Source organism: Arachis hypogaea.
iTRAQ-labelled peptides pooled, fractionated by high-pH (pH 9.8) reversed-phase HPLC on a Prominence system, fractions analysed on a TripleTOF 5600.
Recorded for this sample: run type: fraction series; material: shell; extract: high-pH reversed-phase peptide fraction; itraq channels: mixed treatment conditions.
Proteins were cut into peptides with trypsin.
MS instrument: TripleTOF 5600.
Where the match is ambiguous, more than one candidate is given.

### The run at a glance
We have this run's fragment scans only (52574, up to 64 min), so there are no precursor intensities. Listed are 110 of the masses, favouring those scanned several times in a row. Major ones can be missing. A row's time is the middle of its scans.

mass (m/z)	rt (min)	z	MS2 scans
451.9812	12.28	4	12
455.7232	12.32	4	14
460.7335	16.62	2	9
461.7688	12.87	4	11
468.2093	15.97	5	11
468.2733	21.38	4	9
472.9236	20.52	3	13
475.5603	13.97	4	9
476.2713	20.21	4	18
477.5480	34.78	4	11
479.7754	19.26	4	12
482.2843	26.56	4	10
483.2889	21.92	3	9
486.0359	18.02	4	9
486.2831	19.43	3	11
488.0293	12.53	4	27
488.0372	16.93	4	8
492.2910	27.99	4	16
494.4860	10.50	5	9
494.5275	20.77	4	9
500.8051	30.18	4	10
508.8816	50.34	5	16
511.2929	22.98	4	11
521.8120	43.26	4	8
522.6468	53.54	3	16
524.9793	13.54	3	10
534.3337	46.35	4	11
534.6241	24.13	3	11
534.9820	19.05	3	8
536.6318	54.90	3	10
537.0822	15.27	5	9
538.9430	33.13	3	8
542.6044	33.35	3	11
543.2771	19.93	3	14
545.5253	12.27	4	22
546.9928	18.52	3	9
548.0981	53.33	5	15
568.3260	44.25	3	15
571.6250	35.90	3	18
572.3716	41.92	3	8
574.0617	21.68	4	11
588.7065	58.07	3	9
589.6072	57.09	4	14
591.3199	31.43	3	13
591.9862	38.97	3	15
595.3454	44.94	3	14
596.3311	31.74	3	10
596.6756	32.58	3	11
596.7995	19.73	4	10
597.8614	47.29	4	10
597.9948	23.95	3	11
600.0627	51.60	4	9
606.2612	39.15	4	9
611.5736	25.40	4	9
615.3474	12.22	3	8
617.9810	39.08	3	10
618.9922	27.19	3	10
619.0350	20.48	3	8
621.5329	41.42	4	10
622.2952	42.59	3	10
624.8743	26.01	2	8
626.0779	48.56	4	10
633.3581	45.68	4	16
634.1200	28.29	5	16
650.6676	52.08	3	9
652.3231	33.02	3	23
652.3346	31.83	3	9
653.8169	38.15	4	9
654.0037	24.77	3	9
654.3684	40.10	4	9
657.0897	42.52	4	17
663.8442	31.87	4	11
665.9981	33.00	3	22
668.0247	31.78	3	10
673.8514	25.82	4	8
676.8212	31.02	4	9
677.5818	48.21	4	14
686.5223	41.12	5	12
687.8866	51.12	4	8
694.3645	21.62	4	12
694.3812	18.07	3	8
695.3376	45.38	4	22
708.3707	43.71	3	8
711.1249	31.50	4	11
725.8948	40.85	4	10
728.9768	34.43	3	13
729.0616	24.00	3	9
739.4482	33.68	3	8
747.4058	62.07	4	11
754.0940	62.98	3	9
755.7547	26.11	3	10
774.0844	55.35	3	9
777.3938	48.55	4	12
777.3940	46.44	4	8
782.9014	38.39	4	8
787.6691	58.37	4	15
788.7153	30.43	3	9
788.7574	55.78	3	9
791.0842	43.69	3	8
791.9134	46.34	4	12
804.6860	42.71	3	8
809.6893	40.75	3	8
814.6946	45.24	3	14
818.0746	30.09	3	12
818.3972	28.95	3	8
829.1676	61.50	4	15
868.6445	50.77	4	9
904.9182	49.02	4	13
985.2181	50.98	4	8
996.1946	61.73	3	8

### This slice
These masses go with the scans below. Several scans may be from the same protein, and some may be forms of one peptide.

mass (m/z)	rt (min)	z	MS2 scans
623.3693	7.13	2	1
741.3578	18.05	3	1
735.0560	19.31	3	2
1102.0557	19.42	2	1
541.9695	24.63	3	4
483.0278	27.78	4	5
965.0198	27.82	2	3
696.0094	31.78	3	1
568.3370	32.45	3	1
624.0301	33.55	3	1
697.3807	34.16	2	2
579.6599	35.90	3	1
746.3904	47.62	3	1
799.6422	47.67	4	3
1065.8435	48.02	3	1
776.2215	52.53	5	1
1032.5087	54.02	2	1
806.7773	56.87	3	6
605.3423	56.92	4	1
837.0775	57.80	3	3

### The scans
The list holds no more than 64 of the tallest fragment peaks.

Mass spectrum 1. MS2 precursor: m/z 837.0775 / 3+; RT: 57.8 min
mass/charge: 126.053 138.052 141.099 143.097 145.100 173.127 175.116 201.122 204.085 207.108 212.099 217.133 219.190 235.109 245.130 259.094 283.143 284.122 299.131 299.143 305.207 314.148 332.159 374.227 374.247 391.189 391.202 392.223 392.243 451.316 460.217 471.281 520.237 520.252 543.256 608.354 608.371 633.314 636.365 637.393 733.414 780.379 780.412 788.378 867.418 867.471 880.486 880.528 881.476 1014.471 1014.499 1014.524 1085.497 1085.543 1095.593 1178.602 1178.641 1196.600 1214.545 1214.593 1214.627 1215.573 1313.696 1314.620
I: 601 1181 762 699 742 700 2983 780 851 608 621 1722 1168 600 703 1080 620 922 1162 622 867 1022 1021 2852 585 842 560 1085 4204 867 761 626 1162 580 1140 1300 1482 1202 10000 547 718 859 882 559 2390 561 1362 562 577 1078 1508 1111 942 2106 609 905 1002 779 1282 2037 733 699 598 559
What each peak is:
173.127  internal TV-CO
175.116  y1
201.122  internal TV
235.109  internal FS
314.148  internal PFS-H2O
332.159  internal PFS
391.189  y3
392.243  b1
460.217  internal PFSQ
471.281  b2-H2O
520.237  y4
543.256  y9++
608.371  a3
633.314  y5
636.365  b3
733.414  b4
780.379  y6
867.418  y7
880.486  b5
1014.499  y8
1085.543  y9
1095.593  b7
1178.602  b8-H2O
1214.545  y10
Suggested sequence: (+304.21)-SPFPFSQTVEAFSFLETN(+0.98)R [98%]

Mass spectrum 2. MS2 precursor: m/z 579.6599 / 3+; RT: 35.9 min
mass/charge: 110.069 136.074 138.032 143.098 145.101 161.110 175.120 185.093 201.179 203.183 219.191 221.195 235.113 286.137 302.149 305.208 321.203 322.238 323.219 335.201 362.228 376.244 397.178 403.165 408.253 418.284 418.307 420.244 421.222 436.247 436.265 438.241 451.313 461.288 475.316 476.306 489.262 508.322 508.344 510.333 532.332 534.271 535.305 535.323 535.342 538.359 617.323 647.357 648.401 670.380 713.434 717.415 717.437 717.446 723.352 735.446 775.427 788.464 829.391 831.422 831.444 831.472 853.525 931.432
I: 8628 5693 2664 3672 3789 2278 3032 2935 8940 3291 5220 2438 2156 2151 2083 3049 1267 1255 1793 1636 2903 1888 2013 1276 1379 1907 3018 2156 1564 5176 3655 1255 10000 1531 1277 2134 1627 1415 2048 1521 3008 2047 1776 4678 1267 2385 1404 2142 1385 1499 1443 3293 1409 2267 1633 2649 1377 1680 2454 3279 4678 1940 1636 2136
What each peak is: none
Suggested sequence: no confident match

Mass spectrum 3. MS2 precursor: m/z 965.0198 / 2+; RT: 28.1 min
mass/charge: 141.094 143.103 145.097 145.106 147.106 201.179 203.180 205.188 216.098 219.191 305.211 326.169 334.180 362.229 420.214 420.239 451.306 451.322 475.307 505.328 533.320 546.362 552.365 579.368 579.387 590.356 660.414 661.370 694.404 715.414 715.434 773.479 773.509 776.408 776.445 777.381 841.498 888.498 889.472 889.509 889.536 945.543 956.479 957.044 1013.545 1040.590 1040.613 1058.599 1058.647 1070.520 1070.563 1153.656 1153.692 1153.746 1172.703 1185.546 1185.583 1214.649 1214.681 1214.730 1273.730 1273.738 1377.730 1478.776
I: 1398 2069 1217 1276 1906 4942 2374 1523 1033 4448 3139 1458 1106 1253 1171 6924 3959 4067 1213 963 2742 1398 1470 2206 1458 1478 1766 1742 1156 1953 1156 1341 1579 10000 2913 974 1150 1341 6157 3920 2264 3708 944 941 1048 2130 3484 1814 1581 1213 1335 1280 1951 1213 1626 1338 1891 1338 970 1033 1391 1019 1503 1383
What each peak is:
305.211  intact tag
326.169  internal DLP
420.239  b1
451.322  y1
505.328  a2
533.320  b2
552.365  y2
590.356  b3
661.370  b4
715.434  y3
776.408  b5
889.509  b6
1040.590  y6
1153.692  y7
1214.649  b9
1377.730  b10
1478.776  b11
Suggested sequence: (+304.21)-DLGADLPIDYTK(+304.21) [99%]

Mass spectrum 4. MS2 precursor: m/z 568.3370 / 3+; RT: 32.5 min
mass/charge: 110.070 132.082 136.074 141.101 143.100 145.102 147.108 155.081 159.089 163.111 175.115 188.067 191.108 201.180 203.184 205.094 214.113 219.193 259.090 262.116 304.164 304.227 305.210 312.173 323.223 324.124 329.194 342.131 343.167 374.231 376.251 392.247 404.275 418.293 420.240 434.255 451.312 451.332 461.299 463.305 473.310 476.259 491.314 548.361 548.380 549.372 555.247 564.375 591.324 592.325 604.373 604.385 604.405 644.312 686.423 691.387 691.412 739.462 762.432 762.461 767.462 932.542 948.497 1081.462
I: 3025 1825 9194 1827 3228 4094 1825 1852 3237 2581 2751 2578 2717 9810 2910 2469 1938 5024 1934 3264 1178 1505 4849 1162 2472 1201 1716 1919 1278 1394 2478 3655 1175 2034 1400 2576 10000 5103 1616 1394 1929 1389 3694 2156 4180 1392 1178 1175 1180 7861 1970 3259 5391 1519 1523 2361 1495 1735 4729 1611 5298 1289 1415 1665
What each peak is:
136.074  Y immonium
392.247  b1
451.312  y1
473.310  b2-H2O
491.314  b2
548.380  y2
604.405  b3
767.462  b4
Suggested sequence: (+304.21)-SVLYIAGFPK(+304.21) [99%]

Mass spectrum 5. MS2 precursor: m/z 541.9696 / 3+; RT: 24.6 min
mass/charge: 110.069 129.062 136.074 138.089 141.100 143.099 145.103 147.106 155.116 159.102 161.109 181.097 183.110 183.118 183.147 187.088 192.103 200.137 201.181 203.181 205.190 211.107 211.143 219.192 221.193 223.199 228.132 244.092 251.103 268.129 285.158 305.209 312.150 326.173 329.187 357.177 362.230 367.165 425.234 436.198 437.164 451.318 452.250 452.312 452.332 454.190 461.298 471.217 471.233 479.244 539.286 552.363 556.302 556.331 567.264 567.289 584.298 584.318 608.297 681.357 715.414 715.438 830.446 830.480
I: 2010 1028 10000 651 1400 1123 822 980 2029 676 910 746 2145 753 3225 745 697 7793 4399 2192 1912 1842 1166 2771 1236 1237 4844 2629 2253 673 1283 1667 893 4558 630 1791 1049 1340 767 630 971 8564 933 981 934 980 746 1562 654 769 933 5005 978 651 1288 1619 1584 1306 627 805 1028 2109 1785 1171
What each peak is:
136.074  Y immonium
183.147  internal LP-CO
200.137  a2
211.107  b2-NH3
211.143  internal LP
228.132  b2
244.092  internal GAD
268.129  b3-NH3
285.158  b3
305.209  intact tag
357.177  internal LGAD
451.318  y1
454.190  b5-NH3
471.217  b5
552.363  y2
584.298  b6
681.357  b7
715.438  y3
830.446  y4
Suggested sequence: NLGADLPIDYTK(+304.21) [99%]

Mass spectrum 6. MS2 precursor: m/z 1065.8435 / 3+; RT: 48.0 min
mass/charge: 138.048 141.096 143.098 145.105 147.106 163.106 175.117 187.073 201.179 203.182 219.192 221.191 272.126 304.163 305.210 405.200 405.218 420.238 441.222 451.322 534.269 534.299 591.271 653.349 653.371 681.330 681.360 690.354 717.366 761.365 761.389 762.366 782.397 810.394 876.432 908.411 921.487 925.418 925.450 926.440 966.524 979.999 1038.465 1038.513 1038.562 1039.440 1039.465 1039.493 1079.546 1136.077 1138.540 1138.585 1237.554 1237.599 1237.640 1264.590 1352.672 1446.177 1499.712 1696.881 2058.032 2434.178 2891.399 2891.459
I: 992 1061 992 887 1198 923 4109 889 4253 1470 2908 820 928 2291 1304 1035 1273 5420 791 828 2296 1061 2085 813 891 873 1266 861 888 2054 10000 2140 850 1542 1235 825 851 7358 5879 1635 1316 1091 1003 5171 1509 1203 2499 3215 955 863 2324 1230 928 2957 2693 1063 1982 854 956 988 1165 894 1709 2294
What each peak is:
175.117  y1
187.073  internal DA
304.163  y2
305.210  intact tag
420.238  b1
591.271  y5
653.349  a3
681.360  b3
690.354  y6
761.389  y7
782.397  a4
810.394  b4
908.411  b5-NH3
925.418  b5
966.524  y14++
979.999  b11++
1038.513  b6
1039.465  y9
1079.546  y16++
1136.077  y17++
1138.540  y10
1237.599  y11
1264.590  b8
1499.712  y13
1696.881  b9
2058.032  b12
Suggested sequence: (+304.21)-DNFEDLPEK(+304.21)FDVVYDAVGETER [99%]

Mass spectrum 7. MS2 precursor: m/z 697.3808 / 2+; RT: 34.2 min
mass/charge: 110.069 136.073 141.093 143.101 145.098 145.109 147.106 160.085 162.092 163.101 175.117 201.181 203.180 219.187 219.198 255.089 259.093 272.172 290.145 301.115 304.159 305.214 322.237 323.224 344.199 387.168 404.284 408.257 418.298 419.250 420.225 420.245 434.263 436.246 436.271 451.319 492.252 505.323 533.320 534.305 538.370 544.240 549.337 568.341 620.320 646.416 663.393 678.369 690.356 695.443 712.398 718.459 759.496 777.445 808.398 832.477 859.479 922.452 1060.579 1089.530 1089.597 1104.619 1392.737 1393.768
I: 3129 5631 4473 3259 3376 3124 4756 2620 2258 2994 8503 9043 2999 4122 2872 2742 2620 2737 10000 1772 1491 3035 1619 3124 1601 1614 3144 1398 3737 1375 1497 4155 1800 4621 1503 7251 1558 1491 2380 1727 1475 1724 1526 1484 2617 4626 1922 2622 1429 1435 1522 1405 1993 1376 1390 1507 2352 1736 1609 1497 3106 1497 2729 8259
What each peak is:
175.117  y1
290.145  y2
387.168  y3-H2O
408.257  a1
436.246  b1
549.337  b2
678.369  b3
777.445  b4
1104.619  b7
Suggested sequence: (+304.21)-MIEVVLN(+0.98)DR [98%]

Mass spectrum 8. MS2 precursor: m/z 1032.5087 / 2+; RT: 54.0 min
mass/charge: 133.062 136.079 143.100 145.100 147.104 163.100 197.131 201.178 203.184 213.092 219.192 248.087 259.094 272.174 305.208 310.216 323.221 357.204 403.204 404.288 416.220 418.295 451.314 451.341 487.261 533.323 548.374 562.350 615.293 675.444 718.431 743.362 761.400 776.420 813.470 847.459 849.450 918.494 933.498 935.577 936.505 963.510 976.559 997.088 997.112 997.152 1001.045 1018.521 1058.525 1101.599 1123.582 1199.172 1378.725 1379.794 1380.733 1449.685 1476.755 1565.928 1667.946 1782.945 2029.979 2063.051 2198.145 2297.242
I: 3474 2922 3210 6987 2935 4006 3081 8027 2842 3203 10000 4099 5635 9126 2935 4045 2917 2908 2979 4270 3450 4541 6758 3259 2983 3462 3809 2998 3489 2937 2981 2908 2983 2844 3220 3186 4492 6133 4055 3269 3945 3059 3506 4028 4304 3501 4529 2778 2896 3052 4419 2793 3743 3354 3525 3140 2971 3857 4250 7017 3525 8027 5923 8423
What each peak is: none
Suggested sequence: unidentified

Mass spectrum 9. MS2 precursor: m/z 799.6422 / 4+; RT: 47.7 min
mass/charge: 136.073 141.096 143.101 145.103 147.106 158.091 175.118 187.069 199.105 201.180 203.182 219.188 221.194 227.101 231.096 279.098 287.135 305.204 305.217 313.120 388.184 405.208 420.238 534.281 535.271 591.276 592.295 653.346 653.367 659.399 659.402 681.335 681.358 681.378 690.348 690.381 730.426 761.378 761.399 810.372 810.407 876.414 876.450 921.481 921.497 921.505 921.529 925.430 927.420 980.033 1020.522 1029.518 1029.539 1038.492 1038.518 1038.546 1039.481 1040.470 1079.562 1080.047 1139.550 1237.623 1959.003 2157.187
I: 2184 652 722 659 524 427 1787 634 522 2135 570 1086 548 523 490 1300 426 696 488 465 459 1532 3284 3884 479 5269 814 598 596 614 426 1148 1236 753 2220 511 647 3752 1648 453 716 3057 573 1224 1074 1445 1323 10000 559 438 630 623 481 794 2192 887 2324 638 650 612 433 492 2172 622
The same neutral mass as scan 6, in a different charge state and at about the same time. The peaks in common include that scan's b6, y1, y5, y6, y7, y9, y11 and y16++.
What each peak is:
136.073  Y immonium
158.091  y1-NH3
175.118  y1
231.096  internal ET
279.098  internal YD
287.135  y2-NH3
388.184  y3-NH3
405.208  y3
420.238  b1
534.281  b2
591.276  y5
653.346  a3
659.402  internal PEK(+304.21)
681.358  b3
690.348  y6
761.378  y7
810.407  b4
876.414  y8
921.505  internal PEK(+304.21)FD
925.430  b5
1020.522  b12-H2O++
1029.539  b12++
1038.492  b6
1039.481  y9
1079.562  y16++
1237.623  y11
1959.003  b11
Suggested sequence: (+304.21)-DNFEDLPEK(+304.21)FDVVYDAVGETER [99%]

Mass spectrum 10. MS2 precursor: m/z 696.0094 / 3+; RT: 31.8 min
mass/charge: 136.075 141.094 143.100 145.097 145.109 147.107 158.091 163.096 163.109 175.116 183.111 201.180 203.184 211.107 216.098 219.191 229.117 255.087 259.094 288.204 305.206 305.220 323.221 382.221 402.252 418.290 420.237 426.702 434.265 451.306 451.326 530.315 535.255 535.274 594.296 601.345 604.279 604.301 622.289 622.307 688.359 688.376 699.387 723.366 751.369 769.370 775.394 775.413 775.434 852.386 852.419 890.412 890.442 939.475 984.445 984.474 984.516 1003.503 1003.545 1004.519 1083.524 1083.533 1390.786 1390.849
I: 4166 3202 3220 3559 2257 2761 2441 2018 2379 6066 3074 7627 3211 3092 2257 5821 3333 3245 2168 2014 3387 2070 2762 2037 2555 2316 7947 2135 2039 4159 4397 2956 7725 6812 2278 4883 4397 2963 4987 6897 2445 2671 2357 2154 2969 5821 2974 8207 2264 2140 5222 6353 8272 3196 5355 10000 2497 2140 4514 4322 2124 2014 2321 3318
What each peak is:
158.091  y1-NH3
175.116  y1
288.204  y2
402.252  y3
420.237  b1
535.274  b2
594.296  a3
601.345  y5
604.279  b3-H2O
622.307  b3
688.376  y6
751.369  b4-H2O
769.370  b4
775.413  y7
852.419  b5-H2O
890.442  y8
984.445  b6
1003.503  y9
1083.524  b7
Suggested sequence: (+304.21)-DDSFTNVLDSSAQNLR [99%]

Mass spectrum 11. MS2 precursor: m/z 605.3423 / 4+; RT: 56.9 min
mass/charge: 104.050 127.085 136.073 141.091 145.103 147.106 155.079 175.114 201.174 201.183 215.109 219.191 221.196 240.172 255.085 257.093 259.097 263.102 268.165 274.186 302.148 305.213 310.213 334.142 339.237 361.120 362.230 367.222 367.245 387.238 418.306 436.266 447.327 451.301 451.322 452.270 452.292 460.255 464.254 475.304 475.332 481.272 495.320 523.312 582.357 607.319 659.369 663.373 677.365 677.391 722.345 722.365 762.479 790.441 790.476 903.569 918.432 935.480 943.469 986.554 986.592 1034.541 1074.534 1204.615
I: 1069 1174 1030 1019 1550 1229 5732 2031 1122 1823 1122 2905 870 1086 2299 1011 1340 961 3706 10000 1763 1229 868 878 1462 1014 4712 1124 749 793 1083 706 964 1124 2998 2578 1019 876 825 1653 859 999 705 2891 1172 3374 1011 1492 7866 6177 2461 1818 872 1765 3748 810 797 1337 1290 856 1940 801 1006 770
What each peak is:
268.165  internal IPG
274.186  y2
305.213  intact tag
362.230  b1
447.327  a2
460.255  y4
481.272  internal PGLVN
607.319  y5
659.369  b4-H2O
677.365  b4
722.345  y6
790.476  b5
918.432  y8-NH3
986.592  b7-H2O
1034.541  y9
1204.615  y11
Suggested sequence: (+304.21)-GISDIITIPGLVNVDFADVR [90%]

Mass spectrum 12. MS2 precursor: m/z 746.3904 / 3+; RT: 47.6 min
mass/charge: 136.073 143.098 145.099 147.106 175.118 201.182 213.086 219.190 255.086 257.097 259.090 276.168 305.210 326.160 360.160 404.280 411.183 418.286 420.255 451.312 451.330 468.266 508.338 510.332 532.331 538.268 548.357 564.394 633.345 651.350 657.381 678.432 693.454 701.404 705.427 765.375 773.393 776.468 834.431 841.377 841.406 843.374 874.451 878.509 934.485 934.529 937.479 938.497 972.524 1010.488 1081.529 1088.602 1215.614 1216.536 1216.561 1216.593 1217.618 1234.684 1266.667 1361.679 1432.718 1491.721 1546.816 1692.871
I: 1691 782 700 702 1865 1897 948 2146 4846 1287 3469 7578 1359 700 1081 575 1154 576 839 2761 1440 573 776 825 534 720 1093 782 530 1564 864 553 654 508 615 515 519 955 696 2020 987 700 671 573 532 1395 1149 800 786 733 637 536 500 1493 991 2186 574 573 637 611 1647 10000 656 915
What each peak is:
136.073  Y immonium
175.118  y1
538.268  y4
633.345  y5-H2O
651.350  y5
765.375  y6
1266.667  y10
Suggested sequence: (+304.21)-IAFGYDPQYLNLSFER [90%]

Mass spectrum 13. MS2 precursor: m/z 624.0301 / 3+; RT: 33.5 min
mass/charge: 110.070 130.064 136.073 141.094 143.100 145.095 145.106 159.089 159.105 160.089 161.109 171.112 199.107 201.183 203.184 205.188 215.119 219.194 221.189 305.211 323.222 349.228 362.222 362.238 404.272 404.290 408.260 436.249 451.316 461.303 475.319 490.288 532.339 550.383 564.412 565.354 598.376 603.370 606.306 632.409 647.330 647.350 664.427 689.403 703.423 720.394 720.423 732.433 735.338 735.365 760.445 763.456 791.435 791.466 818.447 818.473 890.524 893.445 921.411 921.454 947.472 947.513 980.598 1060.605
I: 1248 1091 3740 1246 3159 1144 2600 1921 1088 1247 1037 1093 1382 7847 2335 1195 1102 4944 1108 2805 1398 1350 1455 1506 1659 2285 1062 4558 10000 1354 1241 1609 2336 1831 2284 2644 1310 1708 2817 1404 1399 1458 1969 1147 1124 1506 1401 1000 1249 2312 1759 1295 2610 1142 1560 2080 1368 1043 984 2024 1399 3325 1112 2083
What each peak is:
305.211  intact tag
362.238  b1
451.316  y1
475.319  b2
532.339  b3
598.376  y2
689.403  y11-H2O++
720.394  b5
791.435  b6
890.524  b7
980.598  y6
Suggested sequence: (+304.21)-GLGMGAVPTIAFK(+304.21) [99%]

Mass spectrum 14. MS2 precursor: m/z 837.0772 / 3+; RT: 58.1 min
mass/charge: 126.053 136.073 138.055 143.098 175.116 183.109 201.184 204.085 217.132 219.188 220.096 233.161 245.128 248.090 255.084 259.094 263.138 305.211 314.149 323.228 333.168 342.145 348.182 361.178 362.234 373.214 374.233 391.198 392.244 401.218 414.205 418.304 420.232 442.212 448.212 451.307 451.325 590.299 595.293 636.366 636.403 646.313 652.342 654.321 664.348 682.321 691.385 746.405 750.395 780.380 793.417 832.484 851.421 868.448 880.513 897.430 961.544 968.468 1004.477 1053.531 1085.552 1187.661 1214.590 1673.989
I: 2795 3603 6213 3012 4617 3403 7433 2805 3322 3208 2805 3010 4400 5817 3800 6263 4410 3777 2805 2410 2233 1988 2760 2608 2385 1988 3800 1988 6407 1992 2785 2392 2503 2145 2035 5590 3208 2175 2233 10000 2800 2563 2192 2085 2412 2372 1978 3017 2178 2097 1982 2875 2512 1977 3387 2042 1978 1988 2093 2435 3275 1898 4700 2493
What each peak is:
175.116  y1
305.211  intact tag
391.198  y3
392.244  b1
636.366  b3
780.380  y6
1214.590  y10
Suggested sequence: (+304.21)-SPFPFSQTVEAFSFLETN(+0.98)R [40%]

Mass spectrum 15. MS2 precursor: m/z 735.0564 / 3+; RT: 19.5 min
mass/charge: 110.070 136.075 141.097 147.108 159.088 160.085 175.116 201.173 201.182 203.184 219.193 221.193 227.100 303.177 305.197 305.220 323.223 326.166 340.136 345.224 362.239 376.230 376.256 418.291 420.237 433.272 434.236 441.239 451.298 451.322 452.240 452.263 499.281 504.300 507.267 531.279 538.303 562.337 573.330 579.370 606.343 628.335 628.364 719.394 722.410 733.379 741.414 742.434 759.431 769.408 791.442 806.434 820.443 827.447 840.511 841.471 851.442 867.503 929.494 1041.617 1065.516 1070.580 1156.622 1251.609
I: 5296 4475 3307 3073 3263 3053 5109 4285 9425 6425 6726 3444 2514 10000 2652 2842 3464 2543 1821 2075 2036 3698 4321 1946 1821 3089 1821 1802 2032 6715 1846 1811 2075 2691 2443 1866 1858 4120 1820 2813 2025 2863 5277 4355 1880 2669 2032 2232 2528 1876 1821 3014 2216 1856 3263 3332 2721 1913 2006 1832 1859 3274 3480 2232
What each peak is:
175.116  y1
303.177  y2
376.256  b1
504.300  b2
531.279  y4
573.330  b3-H2O
628.335  y5
719.394  b4
741.414  y6
806.434  b5
1065.516  b8
Suggested sequence: (+304.21)-AQSQSSGDGQIVLPLDQR [99%]

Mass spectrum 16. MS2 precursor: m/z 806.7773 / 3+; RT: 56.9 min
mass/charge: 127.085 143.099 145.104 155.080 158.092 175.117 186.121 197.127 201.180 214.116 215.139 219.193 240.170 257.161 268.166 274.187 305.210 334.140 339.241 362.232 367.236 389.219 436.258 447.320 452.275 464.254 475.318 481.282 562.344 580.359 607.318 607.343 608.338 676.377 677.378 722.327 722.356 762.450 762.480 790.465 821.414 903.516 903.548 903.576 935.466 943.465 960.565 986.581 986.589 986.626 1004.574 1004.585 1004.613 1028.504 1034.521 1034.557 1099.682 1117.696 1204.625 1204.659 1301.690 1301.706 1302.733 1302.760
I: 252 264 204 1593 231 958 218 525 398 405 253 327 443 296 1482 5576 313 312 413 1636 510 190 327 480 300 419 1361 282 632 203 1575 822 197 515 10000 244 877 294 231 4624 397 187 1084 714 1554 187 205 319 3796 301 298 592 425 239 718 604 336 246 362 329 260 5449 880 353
Same neutral mass as scan 11, in a different charge state and at about the same time. Recurring here: that scan's b1, b4, b5, y2, y5, y6, y9 and y11.
What each peak is:
127.085  internal PG-CO
155.080  internal PG
158.092  y1-NH3
175.117  y1
197.127  internal IT-H2O
214.116  internal VN
215.139  internal IT
257.161  y2-NH3
268.166  internal IPG
274.187  y2
305.210  intact tag
334.140  internal DFA
362.232  b1
367.236  internal PGLV
389.219  y3
447.320  a2
475.318  b2
562.344  b3
607.318  y5
677.378  b4
722.356  y6
790.465  b5
821.414  y7
903.548  b6
935.466  y8
986.581  b7-H2O
1004.585  b7
1034.521  y9
1099.682  b8-H2O
1117.696  b8
1204.625  y11
1301.690  y12
Suggested sequence: (+304.21)-GISDIITIPGLVNVDFADVR [99%]

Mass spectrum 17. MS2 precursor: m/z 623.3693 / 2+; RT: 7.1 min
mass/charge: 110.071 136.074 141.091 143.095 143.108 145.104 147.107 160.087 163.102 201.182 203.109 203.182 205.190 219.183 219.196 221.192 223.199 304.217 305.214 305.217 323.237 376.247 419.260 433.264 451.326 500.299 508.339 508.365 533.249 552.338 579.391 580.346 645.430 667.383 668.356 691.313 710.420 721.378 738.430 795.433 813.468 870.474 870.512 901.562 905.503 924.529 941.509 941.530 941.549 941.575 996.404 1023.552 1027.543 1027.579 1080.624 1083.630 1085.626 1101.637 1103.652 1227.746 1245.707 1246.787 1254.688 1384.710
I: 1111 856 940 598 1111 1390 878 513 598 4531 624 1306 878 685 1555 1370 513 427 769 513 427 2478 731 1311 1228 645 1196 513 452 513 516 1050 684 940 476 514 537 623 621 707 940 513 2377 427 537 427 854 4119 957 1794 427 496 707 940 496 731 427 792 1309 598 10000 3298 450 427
What each peak is:
305.214  intact tag
376.247  b1
433.264  b2
451.326  y1
508.339  y2
552.338  a3
580.346  b3
667.383  b4
795.433  b6
813.468  y5
870.512  y6
Suggested sequence: (+304.21)-AGFSAGK(+304.21) [99%]

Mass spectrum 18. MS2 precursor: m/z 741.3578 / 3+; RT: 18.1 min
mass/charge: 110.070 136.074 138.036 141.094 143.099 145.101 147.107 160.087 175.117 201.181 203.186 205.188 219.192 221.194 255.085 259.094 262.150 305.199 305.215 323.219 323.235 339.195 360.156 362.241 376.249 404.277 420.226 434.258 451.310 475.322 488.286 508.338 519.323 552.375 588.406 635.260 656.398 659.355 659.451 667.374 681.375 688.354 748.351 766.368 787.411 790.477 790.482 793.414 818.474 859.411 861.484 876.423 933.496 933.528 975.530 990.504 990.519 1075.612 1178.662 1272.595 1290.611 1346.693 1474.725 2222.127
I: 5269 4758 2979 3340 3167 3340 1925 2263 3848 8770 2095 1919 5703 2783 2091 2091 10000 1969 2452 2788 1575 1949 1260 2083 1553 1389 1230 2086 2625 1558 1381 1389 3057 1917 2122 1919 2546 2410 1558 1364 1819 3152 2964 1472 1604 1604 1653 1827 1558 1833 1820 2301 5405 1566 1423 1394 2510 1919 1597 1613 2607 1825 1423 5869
What each peak is:
175.117  y1
262.150  y2
305.215  intact tag
360.156  y3-NH3
635.260  y5
688.354  b3-NH3
748.351  y6
790.477  a4
818.474  b4
876.423  y7
933.496  b5
990.519  b6
1272.595  y11-NH3
1346.693  b9
1474.725  b10
Suggested sequence: (+304.21)-DREIDGLNEQLEEDSR [99%]

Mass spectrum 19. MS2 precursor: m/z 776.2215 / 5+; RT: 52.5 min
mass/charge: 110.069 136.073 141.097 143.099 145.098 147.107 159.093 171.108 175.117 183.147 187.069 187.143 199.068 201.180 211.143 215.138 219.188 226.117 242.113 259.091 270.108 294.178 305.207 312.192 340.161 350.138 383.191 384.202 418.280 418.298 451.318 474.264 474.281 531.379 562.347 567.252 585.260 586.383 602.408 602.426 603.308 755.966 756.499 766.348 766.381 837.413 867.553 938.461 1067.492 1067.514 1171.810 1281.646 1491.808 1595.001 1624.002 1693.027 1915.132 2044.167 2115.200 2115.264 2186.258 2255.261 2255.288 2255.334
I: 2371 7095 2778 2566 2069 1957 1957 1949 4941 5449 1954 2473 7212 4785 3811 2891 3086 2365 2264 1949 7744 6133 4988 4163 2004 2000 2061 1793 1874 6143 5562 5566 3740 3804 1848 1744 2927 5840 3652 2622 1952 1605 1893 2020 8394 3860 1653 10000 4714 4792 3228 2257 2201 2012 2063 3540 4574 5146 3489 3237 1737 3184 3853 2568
What each peak is:
110.069  H immonium
175.117  y1
294.178  internal PLT-H2O
312.192  internal PLT
340.161  internal PQN
418.298  b1
474.264  y4
531.379  b2
586.383  b5++
602.426  b3
603.308  y5
755.966  b8++
766.381  y6
837.413  y7
938.461  y8
1067.492  y9
1281.646  y11
1624.002  b9
1693.027  b10-H2O
1915.132  b12
2044.167  b13
2115.200  b14
2186.258  b15
2255.288  b16-H2O
Suggested sequence: (+304.21)-LLAHK(+304.21)PQNLSFGEAASLPLTIETAYEGLER [99%]

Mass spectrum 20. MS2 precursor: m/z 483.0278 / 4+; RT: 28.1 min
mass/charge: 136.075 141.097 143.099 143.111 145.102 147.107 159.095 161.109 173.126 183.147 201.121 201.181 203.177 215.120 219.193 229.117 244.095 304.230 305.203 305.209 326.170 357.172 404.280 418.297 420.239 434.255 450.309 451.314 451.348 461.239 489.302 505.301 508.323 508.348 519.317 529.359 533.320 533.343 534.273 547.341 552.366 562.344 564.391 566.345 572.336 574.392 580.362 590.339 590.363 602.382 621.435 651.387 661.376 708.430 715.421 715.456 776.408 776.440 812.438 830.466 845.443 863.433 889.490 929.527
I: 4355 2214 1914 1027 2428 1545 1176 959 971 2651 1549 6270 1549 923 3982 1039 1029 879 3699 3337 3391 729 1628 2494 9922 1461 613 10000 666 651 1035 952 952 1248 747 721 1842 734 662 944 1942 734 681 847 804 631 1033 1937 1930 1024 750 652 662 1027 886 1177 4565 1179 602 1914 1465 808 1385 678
Same neutral mass as scan 3, in a different charge state and at about the same time. Shared peaks include that scan's b1, b2, b4, b5, b6, y1, y2 and y3.
What each peak is:
136.075  Y immonium
305.209  intact tag
326.170  internal DLP
420.239  b1
451.314  y1
533.320  b2
552.366  y2
562.344  a3
572.336  b3-H2O
590.339  b3
661.376  b4
715.421  y3
776.408  b5
812.438  y4-H2O
830.466  y4
889.490  b6
Suggested sequence: (+304.21)-DLGADLPIDYTK(+304.21) [99%]

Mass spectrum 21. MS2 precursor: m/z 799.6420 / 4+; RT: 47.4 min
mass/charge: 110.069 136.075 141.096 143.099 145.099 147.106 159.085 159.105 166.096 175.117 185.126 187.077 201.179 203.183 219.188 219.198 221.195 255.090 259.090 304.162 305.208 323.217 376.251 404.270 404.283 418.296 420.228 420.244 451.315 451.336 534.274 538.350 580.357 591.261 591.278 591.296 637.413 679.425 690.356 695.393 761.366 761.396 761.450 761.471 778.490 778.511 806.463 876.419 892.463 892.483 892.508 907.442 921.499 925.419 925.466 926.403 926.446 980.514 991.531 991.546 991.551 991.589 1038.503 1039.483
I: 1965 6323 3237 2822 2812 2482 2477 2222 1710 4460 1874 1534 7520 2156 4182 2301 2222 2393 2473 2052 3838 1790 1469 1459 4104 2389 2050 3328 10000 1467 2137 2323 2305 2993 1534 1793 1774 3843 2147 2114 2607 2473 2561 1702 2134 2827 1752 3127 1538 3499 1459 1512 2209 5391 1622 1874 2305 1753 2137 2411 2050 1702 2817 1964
The same precursor as scan 9 and at about the same time. Recurring here: that scan's b2, b5, b6, y1, y5, y7, y8 and y9.
What each peak is:
136.075  Y immonium
175.117  y1
304.162  y2
420.244  b1
534.274  b2
591.278  y5
761.366  y7
876.419  y8
921.499  internal PEK(+304.21)FD
925.419  b5
1038.503  b6
1039.483  y9
Suggested sequence: (+304.21)-DNFEDLPEK(+304.21)FDVVYDAVGETER [90%]

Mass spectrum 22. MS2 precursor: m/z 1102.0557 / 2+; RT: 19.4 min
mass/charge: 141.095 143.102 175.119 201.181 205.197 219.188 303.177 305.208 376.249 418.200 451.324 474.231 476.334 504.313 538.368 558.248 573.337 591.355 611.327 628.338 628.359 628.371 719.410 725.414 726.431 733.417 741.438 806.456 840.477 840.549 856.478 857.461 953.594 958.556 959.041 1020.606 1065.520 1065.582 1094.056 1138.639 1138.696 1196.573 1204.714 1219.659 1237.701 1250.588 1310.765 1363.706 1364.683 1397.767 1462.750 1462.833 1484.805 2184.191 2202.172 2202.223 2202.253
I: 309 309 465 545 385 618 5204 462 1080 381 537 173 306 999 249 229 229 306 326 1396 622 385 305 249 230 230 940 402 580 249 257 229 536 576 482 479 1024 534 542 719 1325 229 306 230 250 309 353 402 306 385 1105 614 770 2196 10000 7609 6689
The same neutral mass as scan 15, in a different charge state and at about the same time. Recurring here: that scan's b1, b2, b4, b8, y1, y2 and y5.
What each peak is:
175.119  y1
303.177  y2
376.249  b1
418.200  y3
504.313  b2
573.337  b3-H2O
611.327  y5-NH3
628.338  y5
719.410  b4
741.438  y6
840.477  y7
953.594  y8
1065.520  b8
1138.639  y10
1250.588  b10
1462.750  b12
Suggested sequence: (+304.21)-AQSQSSGDGQIVLPLDQR [99%]

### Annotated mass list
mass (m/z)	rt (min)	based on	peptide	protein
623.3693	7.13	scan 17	(+304.21)-AGFSAGK(+304.21)	Enoyl reductase (ER) domain-containing protein (A0A444YTE4)
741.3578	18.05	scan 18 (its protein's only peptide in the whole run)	(+304.21)-DREIDGLNEQLEEDSR	Uncharacterized protein (A0A6B9V3S2) (rests on one peptide)
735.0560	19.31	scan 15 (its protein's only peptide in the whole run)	(+304.21)-AQSQSSGDGQIVLPLDQR	PX domain-containing protein (A0A444XXA6) (rests on one peptide)
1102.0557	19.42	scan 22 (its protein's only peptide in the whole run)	(+304.21)-AQSQSSGDGQIVLPLDQR	PX domain-containing protein (A0A444XXA6) (rests on one peptide)
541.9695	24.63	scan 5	NLGADLPIDYTK(+304.21)	Enoyl reductase (ER) domain-containing protein (A0A444YTE4)
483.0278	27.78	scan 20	(+304.21)-DLGADLPIDYTK(+304.21)	Enoyl reductase (ER) domain-containing protein (A0A444YTE4) (or a close relative)
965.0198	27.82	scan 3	(+304.21)-DLGADLPIDYTK(+304.21)	Enoyl reductase (ER) domain-containing protein (A0A444YTE4) (or a close relative)
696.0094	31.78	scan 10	(+304.21)-DDSFTNVLDSSAQNLR	FAD-binding PCMH-type domain-containing protein (A0A444WP31)
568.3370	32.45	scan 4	(+304.21)-SVLYIAGFPK(+304.21)	FAD-binding PCMH-type domain-containing protein (A0A444WP31)
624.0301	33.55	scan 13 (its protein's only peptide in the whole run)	(+304.21)-GLGMGAVPTIAFK(+304.21)	Uncharacterized protein (A0A445BJ86) (rests on one peptide)
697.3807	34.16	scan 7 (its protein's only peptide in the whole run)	(+304.21)-MIEVVLN(+0.98)DR	Ubiquitin-like domain-containing protein (A0A445CXS1) (rests on one peptide)
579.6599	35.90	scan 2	not assigned	-
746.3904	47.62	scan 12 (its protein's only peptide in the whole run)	(+304.21)-IAFGYDPQYLNLSFER	Cytochrome P450 (A0A445CKA7) (rests on one peptide)
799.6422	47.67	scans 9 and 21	(+304.21)-DNFEDLPEK(+304.21)FDVVYDAVGETER	Enoyl reductase (ER) domain-containing protein (A0A444YTE4)
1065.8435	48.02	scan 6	(+304.21)-DNFEDLPEK(+304.21)FDVVYDAVGETER	Enoyl reductase (ER) domain-containing protein (A0A444YTE4)
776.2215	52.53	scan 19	(+304.21)-LLAHK(+304.21)PQNLSFGEAASLPLTIETAYEGLER	Enoyl reductase (ER) domain-containing protein (A0A444YTE4)
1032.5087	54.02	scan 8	not assigned	-
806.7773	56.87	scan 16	(+304.21)-GISDIITIPGLVNVDFADVR	Uncharacterized protein (A0A445CQH5)
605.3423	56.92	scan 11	(+304.21)-GISDIITIPGLVNVDFADVR	Uncharacterized protein (A0A445CQH5)
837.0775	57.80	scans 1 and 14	(+304.21)-SPFPFSQTVEAFSFLETN(+0.98)R	Enoyl reductase (ER) domain-containing protein (A0A444YTE4)

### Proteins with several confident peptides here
- Scans 1, 3, 5, 6, 9, 17, 19, 20 and 21: 6 peptides of Enoyl reductase (ER) domain-containing protein (Ahy_B06g085054, A0A444YTE4). These scans cover residues 124-160, 202-235 and 289-307 of its 318 residues. 1 of the peptides could also come from a close relative. Scan 14 may belong here too.
- Scans 4 and 10: 2 peptides of FAD-binding PCMH-type domain-containing protein (Ahy_Scaffold6g107883, A0A444WP31). These scans cover residues 55-70 and 346-355 of its 544 residues.